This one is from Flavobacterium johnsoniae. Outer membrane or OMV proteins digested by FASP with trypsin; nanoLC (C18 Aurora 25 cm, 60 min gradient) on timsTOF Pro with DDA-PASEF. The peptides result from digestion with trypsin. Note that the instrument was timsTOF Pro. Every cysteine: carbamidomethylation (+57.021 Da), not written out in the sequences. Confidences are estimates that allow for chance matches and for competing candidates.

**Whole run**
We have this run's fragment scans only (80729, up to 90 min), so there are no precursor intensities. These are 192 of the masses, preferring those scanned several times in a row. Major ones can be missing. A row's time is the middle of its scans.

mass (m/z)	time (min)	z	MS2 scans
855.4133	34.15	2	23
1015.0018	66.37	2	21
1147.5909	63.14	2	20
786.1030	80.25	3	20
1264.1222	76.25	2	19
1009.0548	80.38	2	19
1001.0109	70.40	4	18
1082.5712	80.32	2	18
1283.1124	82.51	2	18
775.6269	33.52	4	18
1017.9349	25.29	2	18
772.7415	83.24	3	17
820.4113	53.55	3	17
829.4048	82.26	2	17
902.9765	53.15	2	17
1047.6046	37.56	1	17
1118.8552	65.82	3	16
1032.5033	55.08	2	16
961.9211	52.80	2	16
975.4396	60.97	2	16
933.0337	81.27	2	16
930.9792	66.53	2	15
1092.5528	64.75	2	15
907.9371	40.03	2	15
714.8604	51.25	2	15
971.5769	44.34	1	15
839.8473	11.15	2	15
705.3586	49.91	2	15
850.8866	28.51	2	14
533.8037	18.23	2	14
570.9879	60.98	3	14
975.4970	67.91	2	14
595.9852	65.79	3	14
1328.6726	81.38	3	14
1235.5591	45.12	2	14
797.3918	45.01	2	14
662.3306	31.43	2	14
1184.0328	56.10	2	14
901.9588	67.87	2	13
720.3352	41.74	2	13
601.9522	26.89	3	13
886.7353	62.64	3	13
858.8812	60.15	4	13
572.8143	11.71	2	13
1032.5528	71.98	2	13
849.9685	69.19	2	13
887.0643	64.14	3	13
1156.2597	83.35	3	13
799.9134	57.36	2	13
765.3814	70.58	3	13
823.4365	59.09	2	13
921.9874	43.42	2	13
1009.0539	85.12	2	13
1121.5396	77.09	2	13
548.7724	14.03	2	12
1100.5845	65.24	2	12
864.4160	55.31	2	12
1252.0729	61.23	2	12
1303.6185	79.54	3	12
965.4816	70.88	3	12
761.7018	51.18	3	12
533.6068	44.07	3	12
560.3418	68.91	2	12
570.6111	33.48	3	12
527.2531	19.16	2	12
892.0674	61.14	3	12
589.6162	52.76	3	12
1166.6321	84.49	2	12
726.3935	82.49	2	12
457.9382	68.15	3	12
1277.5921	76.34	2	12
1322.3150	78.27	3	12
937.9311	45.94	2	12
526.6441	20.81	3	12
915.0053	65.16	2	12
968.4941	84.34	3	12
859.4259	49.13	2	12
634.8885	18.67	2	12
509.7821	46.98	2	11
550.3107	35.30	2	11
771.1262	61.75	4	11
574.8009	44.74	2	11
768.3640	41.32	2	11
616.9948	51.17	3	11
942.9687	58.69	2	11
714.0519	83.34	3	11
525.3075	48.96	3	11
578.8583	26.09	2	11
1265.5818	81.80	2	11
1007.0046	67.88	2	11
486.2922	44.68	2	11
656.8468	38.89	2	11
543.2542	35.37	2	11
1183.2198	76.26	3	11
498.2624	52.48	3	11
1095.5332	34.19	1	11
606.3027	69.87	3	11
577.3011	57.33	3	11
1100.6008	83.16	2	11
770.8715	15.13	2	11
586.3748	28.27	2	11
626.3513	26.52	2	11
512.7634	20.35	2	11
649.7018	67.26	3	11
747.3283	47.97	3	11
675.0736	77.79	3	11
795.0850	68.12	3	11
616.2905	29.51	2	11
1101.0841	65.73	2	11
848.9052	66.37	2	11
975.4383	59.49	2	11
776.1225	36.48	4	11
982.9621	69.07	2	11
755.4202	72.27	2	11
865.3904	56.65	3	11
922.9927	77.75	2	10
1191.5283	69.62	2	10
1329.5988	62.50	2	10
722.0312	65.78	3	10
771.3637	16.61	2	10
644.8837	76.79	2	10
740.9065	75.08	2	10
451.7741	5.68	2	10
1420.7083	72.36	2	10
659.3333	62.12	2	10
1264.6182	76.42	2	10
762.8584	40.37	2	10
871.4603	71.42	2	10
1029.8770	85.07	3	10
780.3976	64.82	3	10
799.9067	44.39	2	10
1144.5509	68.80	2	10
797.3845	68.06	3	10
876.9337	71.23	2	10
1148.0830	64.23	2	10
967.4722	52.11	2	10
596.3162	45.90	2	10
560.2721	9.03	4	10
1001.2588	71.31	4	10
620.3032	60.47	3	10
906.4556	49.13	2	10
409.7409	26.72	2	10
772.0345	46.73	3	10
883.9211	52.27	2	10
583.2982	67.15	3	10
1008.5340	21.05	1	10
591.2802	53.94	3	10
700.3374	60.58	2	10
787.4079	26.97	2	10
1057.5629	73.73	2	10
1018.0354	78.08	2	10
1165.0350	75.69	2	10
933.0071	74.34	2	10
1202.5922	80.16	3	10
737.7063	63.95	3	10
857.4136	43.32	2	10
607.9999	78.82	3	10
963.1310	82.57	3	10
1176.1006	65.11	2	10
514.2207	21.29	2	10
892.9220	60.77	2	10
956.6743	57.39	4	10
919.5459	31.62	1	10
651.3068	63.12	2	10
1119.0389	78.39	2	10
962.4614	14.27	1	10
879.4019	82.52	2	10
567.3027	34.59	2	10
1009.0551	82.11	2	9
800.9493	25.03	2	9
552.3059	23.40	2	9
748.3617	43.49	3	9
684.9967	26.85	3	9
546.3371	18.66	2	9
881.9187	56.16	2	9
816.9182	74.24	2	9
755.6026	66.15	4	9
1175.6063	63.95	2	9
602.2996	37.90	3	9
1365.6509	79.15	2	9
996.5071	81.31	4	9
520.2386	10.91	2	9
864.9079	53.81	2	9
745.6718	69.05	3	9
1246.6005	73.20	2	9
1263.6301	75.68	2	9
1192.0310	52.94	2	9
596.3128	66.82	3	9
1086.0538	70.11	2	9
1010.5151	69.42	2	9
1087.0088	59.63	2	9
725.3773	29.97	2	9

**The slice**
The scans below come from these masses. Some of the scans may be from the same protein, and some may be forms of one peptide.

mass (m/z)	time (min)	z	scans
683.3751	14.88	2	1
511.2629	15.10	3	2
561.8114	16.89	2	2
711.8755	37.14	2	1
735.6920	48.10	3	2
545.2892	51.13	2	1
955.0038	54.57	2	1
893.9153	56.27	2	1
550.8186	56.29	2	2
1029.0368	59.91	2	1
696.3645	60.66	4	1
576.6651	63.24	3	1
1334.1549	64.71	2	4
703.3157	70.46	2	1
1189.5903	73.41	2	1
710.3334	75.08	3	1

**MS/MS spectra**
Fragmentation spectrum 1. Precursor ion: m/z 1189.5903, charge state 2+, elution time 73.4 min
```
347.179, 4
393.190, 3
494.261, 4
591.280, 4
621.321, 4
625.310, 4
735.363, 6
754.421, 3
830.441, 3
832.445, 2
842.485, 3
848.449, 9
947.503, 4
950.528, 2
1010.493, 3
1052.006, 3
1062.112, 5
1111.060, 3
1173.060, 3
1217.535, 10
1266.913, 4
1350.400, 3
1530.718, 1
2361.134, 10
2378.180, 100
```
Hits:
1) LYVTGSNLVTLTDYQSYSPEK (high, 90%)
From: SusC-like TonB-dependent receptor (Fjoh_2077, A5FI67)
Annotated peaks: 621.321 (b6) | 735.363 (b7) | 830.441 (b8-H2O) | 848.449 (b8) | 947.503 (b9) | 1217.535 (y10) | 1530.718 (y13)

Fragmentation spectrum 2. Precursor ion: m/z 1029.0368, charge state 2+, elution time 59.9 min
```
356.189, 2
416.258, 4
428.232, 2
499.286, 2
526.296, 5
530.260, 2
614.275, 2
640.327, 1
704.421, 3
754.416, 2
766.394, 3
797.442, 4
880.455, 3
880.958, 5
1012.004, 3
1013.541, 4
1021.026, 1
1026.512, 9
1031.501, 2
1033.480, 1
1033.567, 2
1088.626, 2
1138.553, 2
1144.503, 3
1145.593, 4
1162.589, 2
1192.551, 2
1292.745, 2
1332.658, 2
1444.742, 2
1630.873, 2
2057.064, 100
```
Hits:
1) AAGVQVSLADGGPGSSSSIQIR (high, 90%)
From: SusC-like TonB-dependent receptor (Fjoh_2077, A5FI67)
Annotated peaks: 416.258 (y3) | 526.296 (b6) | 766.394 (y16++) | 797.442 (b9) | 1013.541 (y10-H2O) | 1026.512 (b12) | 1145.593 (y12) | 1162.589 (b14-H2O) | 1444.742 (y15) | 2057.064 (precursor)

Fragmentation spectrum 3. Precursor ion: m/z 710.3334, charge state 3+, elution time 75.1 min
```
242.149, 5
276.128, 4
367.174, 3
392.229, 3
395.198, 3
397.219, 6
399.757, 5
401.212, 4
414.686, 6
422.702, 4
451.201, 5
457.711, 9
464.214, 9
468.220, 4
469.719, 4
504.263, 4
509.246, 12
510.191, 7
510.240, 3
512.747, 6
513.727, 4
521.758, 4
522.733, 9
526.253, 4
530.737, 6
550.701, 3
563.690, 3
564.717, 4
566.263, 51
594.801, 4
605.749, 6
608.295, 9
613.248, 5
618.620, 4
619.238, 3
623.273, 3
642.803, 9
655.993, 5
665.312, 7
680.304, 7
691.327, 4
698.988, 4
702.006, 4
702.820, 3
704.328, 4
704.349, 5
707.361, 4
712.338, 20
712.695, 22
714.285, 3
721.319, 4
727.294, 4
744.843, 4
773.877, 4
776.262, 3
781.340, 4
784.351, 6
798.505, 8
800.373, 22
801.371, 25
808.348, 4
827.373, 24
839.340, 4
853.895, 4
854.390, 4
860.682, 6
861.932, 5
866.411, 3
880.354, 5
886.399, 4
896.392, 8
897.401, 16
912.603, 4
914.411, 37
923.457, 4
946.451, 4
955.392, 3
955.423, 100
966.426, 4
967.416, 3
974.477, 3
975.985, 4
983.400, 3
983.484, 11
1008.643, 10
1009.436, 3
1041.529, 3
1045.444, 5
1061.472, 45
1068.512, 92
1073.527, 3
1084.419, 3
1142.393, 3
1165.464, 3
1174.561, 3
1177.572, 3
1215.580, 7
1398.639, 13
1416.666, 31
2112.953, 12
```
Hits:
1) AADHDLGFQIFNSFGNGYR (very high, 99%)
From: Candidate d-4,5 unsaturated beta-glycuronidase Glycoside hydrolase family 88 (Fjoh_2406, A5FH92)
Annotated peaks: 242.149 (internal QI) | 395.198 (y3) | 457.711 (y8++) | 509.246 (y4) | 510.191 (b5) | 522.733 (y9-NH3++) | 526.253 (b10-NH3++) | 566.263 (y5) | 608.295 (b11++) | 623.273 (b6) | 642.803 (y11-H2O++) | 665.312 (b12++) | 680.304 (b7) | 704.328 (precursor-H2O+++) | 744.843 (y13-H2O++) | 800.373 (y7) | 827.373 (b8) | 896.392 (b17++) | 897.401 (y8-NH3) | 914.411 (y8) | 955.423 (b9) | 1061.472 (y9) | 1068.512 (b10) | 1174.561 (y10) | 1215.580 (b11) | 1398.639 (b13-H2O) | 1416.666 (b13)

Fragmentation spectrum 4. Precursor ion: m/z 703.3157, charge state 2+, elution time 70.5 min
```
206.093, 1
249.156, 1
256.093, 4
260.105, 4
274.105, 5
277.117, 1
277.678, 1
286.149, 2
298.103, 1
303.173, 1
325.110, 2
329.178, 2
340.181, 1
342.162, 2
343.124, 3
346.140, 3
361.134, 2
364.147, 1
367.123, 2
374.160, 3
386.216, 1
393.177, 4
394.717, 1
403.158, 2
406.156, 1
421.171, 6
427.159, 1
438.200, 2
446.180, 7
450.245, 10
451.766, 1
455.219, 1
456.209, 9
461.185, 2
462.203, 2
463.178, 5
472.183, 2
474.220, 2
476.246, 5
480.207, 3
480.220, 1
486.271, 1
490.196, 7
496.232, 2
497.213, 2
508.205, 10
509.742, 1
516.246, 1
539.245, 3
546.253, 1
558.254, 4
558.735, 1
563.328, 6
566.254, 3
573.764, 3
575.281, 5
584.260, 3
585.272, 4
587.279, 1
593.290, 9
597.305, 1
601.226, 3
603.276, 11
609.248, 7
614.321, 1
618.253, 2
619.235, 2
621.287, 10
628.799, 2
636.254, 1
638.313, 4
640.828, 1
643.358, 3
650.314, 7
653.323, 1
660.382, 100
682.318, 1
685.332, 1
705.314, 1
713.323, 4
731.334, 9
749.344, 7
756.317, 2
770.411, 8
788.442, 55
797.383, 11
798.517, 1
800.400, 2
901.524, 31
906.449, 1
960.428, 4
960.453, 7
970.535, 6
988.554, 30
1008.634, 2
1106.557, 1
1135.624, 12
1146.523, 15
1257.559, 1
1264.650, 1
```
Hits:
1) MQWYFGPADYK (high, 90%)
From: Membrane protein insertase YidC (yidC, A5FHA5)
Annotated peaks: 260.105 (b2) | 446.180 (b3) | 496.232 (y4) | 573.764 (y9++) | 575.281 (y5-H2O) | 593.290 (y5) | 609.248 (b4) | 628.799 (y10-H2O++) | 650.314 (y6) | 756.317 (b5) | 797.383 (y7) | 960.453 (y8) | 1146.523 (y9) | 1257.559 (y10-NH3)

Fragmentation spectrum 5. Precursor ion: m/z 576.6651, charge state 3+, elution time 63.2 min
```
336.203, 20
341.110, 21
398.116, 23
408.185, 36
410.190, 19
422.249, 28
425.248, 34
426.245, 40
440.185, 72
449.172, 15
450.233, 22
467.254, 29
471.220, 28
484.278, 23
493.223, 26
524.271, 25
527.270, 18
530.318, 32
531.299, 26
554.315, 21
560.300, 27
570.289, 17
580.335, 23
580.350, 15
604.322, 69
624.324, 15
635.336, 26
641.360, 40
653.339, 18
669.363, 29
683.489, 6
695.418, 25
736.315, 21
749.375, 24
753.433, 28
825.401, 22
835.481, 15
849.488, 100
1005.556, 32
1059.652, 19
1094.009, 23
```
Hits:
1) VVDNAGLPLPGVNVHVK (low, 60%)
2) other (low, 40%)
From: SusC-like TonB-dependent receptor (Fjoh_2077, A5FI67), if the peptide is right
Annotated peaks: 336.203 (internal VHV) | 425.248 (y8++) | 530.318 (y10++) | 604.322 (internal PGVNVH) | 641.360 (a7) | 669.363 (b7) | 695.418 (y6) | 749.375 (b8-NH3) | 849.488 (y8)

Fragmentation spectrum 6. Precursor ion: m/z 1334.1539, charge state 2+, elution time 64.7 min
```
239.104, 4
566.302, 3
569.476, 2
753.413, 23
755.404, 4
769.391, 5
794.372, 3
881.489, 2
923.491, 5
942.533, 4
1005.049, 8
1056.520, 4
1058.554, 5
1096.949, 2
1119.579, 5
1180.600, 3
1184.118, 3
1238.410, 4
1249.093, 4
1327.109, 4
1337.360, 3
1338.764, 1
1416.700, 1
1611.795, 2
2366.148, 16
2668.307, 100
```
Hits: unassigned

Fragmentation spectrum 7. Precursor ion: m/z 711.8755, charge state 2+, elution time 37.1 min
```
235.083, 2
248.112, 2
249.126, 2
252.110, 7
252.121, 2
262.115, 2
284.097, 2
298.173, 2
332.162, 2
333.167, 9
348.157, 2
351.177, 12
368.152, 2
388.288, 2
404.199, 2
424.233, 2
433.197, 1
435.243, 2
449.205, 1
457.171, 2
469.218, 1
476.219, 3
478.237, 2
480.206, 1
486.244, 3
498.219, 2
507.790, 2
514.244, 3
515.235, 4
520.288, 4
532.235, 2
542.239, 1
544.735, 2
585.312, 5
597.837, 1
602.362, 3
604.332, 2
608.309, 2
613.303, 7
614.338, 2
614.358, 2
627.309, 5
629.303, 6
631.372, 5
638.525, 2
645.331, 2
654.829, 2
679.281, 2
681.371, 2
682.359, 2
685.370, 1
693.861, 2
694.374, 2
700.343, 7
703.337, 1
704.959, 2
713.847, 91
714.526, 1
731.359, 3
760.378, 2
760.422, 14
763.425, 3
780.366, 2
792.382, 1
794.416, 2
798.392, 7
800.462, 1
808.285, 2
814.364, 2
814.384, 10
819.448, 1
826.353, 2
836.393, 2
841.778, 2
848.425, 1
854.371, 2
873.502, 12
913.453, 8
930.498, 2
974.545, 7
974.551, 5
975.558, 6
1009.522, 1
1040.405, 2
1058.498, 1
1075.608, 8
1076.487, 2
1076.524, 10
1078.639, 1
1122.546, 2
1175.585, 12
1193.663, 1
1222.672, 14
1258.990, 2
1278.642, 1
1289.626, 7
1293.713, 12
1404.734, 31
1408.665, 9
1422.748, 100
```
Hits:
1) EAFTTIENEKIK (high, 90%)
From: Membrane protein insertase YidC (yidC, A5FHA5)
Annotated peaks: 348.157 (b3) | 388.288 (y3) | 449.205 (b4) | 532.235 (b5-H2O) | 614.358 (y5-NH3) | 631.372 (y5) | 645.331 (b6-H2O) | 760.422 (y6) | 792.382 (b7) | 873.502 (y7) | 974.551 (y8) | 975.558 (y8 isotope) | 1075.608 (y9) | 1222.672 (y10) | 1293.713 (y11) | 1422.748 (precursor)

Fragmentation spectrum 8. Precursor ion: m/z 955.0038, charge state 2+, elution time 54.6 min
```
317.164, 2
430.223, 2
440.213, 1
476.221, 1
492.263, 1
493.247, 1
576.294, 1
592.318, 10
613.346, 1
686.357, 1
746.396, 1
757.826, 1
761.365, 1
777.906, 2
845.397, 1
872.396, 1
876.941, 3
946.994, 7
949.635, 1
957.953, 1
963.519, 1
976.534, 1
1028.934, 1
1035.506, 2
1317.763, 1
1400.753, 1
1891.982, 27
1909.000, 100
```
Hits:
1) QINHVGLITEVNSDEIK (low, 60%)
2) other (low, 40%)
From: NlpC/P60 family protein (SAMN05444388_101515, A0A1M5GQA4), if the peptide is right
Annotated peaks: 476.221 (b4-NH3) | 493.247 (b4) | 592.318 (b5) | 1909.000 (precursor)

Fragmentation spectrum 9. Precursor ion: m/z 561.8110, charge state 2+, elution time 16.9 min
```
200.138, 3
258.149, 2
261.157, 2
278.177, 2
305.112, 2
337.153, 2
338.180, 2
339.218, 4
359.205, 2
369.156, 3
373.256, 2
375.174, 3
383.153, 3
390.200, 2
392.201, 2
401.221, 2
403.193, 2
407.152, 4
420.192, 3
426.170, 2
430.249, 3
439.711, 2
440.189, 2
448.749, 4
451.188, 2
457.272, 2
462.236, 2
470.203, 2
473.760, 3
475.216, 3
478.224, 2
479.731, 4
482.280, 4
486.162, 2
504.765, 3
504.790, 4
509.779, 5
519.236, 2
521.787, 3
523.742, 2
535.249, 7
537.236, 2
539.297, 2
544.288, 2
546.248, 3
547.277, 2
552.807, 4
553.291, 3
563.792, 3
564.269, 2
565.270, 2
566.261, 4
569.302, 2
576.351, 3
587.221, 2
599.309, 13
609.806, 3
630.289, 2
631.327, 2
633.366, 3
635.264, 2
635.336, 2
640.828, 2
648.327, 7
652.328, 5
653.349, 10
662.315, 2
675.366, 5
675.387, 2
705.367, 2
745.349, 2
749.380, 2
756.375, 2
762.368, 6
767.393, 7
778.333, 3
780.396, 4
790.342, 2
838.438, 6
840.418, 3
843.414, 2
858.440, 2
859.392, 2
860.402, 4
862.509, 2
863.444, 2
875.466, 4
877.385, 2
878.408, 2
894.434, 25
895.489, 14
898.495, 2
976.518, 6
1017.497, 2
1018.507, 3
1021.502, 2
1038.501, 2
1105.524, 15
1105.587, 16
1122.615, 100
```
Hits:
1) NLKNEYLTK (very high, 99%)
From: Candidate d-4,5 unsaturated beta-glycuronidase Glycoside hydrolase family 88 (Fjoh_2406, A5FH92)
Annotated peaks: 200.138 (a2) | 504.790 (y8++) | 552.807 (precursor-H2O++) | 553.291 (precursor-NH3++) | 599.309 (b5) | 635.336 (y5-H2O) | 653.349 (y5) | 745.349 (b6-NH3) | 749.380 (y6-H2O) | 762.368 (b6) | 767.393 (y6) | 858.440 (b7-NH3) | 875.466 (b7) | 895.489 (y7) | 976.518 (b8) | 1122.615 (precursor)

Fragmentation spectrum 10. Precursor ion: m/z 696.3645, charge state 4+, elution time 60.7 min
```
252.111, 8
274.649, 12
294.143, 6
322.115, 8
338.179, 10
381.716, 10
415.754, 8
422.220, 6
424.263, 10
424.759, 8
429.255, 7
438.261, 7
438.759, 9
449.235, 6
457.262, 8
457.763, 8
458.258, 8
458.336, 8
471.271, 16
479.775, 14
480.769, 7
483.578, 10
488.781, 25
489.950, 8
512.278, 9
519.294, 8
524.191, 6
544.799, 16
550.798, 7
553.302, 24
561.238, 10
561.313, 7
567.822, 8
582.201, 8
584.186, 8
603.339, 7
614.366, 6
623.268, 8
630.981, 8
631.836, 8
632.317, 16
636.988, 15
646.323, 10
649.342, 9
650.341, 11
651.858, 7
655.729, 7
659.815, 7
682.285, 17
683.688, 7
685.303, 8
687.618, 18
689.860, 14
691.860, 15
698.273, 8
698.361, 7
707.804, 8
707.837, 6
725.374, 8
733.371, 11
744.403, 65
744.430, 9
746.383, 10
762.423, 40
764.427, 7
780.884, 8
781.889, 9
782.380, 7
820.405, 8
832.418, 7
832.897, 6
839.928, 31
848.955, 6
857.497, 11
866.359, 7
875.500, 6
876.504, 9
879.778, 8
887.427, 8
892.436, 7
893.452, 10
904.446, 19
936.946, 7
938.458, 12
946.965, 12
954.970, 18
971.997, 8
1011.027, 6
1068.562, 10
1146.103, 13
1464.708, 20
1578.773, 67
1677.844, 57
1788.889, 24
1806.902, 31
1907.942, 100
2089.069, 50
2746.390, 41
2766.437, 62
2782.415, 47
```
Hits:
1) QINHVGLITEVNSDEIKFVHSSTSK (high, 90%)
From: NlpC/P60 family protein (SAMN05444388_101515, A0A1M5GQA4)
Annotated peaks: 338.179 (b3-H2O) | 381.716 (b7++) | 422.220 (y4) | 429.255 (b8-H2O++) | 438.261 (b8++) | 457.262 (internal LITE) | 479.775 (b9-H2O++) | 488.781 (b9++) | 544.799 (b10-NH3++) | 553.302 (b10++) | 631.836 (y11++) | 632.317 (b6-NH3) | 646.323 (y6) | 649.342 (b6) | 691.860 (precursor-H2O++++) | 744.403 (b7-H2O) | 762.423 (b7) | 780.884 (y14-H2O++) | 857.497 (b8-H2O) | 875.500 (b8) | 892.436 (y8) | 1011.027 (y18++) | 1464.708 (y13) | 1578.773 (y14) | 1677.844 (y15) | 1788.889 (y16-H2O) | 1806.902 (y16) | 1907.942 (y17) | 2782.415 (precursor)

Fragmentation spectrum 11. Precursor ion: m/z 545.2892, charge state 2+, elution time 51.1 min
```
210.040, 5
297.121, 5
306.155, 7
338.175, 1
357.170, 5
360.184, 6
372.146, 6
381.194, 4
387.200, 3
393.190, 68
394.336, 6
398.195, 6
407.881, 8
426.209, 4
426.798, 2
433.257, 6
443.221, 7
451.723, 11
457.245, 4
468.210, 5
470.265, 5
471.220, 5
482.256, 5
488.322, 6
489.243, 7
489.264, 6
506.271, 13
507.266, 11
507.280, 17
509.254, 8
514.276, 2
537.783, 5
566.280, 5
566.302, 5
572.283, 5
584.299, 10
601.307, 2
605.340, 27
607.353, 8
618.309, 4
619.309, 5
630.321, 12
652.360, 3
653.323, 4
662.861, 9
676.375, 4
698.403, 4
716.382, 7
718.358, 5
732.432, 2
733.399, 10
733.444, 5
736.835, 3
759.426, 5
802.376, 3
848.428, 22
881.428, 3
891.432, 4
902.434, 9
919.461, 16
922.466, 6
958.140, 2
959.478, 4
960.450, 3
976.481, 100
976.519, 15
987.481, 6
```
Hits:
1) IGADQVLSMR (very high, 99%)
From: Membrane protein insertase YidC (yidC, A5FHA5)
Annotated peaks: 306.155 (y2) | 357.170 (b4) | 372.146 (internal GADQ) | 393.190 (y3) | 451.723 (y8-NH3++) | 468.210 (b5-NH3) | 489.243 (y4-NH3) | 506.271 (y4) | 584.299 (b6) | 605.340 (y5) | 733.399 (y6) | 848.428 (y7) | 902.434 (y8-NH3) | 919.461 (y8) | 976.481 (y9)

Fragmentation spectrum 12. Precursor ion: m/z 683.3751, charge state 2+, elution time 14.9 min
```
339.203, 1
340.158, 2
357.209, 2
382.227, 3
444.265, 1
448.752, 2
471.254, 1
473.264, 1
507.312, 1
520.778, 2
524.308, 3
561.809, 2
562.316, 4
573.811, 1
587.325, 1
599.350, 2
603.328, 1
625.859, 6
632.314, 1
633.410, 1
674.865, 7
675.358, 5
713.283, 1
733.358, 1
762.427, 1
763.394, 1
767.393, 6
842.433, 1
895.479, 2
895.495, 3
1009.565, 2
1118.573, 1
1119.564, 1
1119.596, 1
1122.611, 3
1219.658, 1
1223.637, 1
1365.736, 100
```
Against scan 9, the neutral mass is about 243.13 Da heavier. Shared peaks include that scan's y6 and y7. Shifted by that mass: that scan's b5 to 842.433 (b7 here), b7 to 1118.573 (b9 here).
Hits:
1) DKNLKNEYLTK (very high, 99%)
From: Candidate d-4,5 unsaturated beta-glycuronidase Glycoside hydrolase family 88 (Fjoh_2406, A5FH92)
Annotated peaks: 340.158 (b3-H2O) | 471.254 (b4) | 524.308 (y4) | 561.809 (y9++) | 599.350 (b5) | 625.859 (y10++) | 674.865 (precursor-NH3++) | 767.393 (y6) | 842.433 (b7) | 895.495 (y7) | 1118.573 (b9) | 1122.611 (y9) | 1365.736 (precursor)

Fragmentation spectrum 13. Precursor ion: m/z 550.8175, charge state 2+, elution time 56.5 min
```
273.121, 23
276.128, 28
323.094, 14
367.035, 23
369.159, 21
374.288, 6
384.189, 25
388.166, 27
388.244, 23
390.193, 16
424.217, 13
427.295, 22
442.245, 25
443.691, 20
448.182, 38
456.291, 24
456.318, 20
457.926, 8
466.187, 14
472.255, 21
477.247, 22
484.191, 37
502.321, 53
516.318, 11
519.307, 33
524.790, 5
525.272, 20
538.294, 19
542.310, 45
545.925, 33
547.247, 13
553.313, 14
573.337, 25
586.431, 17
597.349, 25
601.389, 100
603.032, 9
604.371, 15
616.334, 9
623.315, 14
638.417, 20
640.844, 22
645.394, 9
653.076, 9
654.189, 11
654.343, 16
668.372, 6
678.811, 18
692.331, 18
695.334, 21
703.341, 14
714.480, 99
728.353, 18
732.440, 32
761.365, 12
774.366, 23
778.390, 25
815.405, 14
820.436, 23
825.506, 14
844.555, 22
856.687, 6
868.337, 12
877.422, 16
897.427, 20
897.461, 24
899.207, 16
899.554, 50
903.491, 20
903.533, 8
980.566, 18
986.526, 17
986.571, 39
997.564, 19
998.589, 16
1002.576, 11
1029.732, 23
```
Hits:
1) NSGQLVELIK (very high, 99%)
From: Membrane protein insertase YidC (yidC, A5FHA5)
Annotated peaks: 502.321 (y4) | 601.389 (y5) | 728.353 (b7) | 825.506 (y7-NH3) | 899.554 (y8)

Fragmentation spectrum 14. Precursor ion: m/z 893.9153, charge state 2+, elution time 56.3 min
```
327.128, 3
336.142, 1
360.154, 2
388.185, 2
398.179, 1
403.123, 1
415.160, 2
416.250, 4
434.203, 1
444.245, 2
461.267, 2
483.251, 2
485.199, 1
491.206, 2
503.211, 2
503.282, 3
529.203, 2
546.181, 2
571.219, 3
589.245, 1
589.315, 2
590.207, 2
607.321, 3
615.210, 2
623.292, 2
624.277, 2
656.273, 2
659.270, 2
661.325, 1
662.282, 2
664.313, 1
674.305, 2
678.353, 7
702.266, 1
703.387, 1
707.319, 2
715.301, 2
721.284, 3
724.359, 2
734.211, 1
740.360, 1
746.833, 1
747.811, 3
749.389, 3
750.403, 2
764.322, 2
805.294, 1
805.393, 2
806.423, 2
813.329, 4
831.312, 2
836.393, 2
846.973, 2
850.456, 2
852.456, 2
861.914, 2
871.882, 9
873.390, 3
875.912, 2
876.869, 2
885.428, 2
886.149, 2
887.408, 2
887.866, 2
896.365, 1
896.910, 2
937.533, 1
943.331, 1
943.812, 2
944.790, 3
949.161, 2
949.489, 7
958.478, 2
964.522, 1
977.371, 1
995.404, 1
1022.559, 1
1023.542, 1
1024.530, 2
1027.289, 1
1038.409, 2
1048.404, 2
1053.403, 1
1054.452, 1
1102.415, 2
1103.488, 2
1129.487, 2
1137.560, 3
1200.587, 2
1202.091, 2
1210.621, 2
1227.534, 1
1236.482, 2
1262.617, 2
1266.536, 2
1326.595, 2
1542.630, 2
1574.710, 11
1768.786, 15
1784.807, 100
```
Hits:
1) GTQTDFDGNFSISTAPK via the M+1 peak (very low, 35%)
2) GTQTDFDGN[Deamidated]FSISTAPK (very low, 25%)
3) other (low, 40%)
Either deamidation, or the instrument picked a heavier isotope.
From: SusC-like TonB-dependent receptor (Fjoh_2077, A5FI67), if the peptide is right
Annotated peaks (best match): 388.185 (b4) | 416.250 (y4) | 485.199 (b5-H2O) | 503.211 (b5) | 503.282 (y5) | 703.387 (y7) | 805.294 (b8-NH3) | 805.393 (y15-H2O++) | 850.456 (y8) | 964.522 (y9) | 1266.536 (b12-NH3)

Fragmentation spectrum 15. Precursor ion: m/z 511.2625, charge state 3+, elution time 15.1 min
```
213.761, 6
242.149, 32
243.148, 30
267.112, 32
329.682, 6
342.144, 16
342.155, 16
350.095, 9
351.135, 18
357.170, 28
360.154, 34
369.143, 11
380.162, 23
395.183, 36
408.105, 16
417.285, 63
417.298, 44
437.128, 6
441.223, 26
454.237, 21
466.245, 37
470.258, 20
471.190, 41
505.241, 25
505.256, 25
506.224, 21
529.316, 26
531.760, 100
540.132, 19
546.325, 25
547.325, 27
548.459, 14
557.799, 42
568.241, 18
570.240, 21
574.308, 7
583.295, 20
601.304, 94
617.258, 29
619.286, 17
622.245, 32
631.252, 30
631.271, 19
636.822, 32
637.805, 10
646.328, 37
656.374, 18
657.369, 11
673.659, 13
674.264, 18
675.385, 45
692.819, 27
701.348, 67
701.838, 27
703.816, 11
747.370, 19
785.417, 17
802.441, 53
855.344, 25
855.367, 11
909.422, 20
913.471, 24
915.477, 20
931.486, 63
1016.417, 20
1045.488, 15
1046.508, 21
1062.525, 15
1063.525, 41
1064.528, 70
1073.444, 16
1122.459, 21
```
Hits:
1) LQEVMEQQEAAKK (very high, 99%)
From: Membrane protein insertase YidC (yidC, A5FHA5)
Annotated peaks: 242.149 (b2) | 417.285 (y4) | 466.245 (y8++) | 470.258 (b4) | 505.256 (precursor-H2O+++) | 531.760 (y9++) | 546.325 (y5) | 583.295 (b5-H2O) | 601.304 (b5) | 636.822 (y11-H2O++) | 656.374 (y6-H2O) | 785.417 (y7-NH3) | 802.441 (y7) | 913.471 (y8-H2O) | 931.486 (y8) | 1045.488 (y9-NH3) | 1062.525 (y9)

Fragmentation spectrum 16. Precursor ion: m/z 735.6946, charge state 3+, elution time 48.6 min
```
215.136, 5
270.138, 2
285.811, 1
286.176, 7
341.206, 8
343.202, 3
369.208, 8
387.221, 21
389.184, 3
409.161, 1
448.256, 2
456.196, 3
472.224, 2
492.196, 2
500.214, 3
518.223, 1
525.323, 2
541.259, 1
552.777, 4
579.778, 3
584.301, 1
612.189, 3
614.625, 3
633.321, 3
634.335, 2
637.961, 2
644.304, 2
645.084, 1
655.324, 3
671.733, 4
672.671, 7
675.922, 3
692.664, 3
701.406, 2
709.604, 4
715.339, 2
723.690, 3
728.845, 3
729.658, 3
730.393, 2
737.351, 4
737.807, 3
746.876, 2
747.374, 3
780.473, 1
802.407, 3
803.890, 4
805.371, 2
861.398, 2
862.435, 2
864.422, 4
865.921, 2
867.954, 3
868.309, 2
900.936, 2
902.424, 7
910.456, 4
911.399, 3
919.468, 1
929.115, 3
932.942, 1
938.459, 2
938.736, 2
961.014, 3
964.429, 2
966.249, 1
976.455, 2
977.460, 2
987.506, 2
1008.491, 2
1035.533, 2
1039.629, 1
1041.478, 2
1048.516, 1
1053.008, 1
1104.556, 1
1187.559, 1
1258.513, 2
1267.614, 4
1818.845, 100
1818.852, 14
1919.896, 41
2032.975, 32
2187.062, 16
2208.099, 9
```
Hits: no peptide assigned

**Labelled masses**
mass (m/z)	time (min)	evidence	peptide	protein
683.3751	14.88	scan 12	DKNLKNEYLTK	Candidate d-4,5 unsaturated beta-glycuronidase Glycoside hydrolase family 88 (A5FH92)
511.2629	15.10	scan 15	LQEVMEQQEAAKK	yidC
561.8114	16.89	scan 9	NLKNEYLTK	Candidate d-4,5 unsaturated beta-glycuronidase Glycoside hydrolase family 88 (A5FH92)
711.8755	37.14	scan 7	EAFTTIENEKIK	yidC
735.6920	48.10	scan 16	unlabelled	-
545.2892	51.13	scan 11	IGADQVLSMR	yidC
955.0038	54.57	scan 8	QINHVGLITEVNSDEIK (uncertain)	NlpC/P60 family protein (A0A1M5GQA4), if the peptide is right
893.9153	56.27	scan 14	GTQTDFDGNFSISTAPK via the M+1 peak (only a guess)	SusC-like TonB-dependent receptor (A5FI67), if the peptide is right
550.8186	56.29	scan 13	NSGQLVELIK	yidC
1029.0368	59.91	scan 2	AAGVQVSLADGGPGSSSSIQIR	SusC-like TonB-dependent receptor (A5FI67)
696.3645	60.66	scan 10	QINHVGLITEVNSDEIKFVHSSTSK	NlpC/P60 family protein (A0A1M5GQA4)
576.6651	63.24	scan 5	VVDNAGLPLPGVNVHVK (uncertain)	SusC-like TonB-dependent receptor (A5FI67), if the peptide is right
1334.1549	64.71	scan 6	unlabelled	-
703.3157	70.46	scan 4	MQWYFGPADYK	yidC
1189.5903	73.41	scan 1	LYVTGSNLVTLTDYQSYSPEK	SusC-like TonB-dependent receptor (A5FI67)
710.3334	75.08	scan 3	AADHDLGFQIFNSFGNGYR	Candidate d-4,5 unsaturated beta-glycuronidase Glycoside hydrolase family 88 (A5FH92)

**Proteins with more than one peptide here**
- Scans 1 and 2: 2 peptides of SusC-like TonB-dependent receptor (Fjoh_2077, A5FI67). These scans cover residues 158-179 and 969-989 of its 1008 residues. Scans 5 and 14 may belong here too.
- Scans 3, 9 and 12: 3 peptides of Candidate d-4,5 unsaturated beta-glycuronidase Glycoside hydrolase family 88 (Fjoh_2406, A5FH92). These scans cover residues 112-130 and 325-335 of its 392 residues.
- Scans 4, 7, 11, 13 and 15: 5 peptides of Membrane protein insertase YidC (yidC, A5FHA5). These scans cover residues 95-106, 130-139, 171-180, 331-341 and 618-630 of its 636 residues.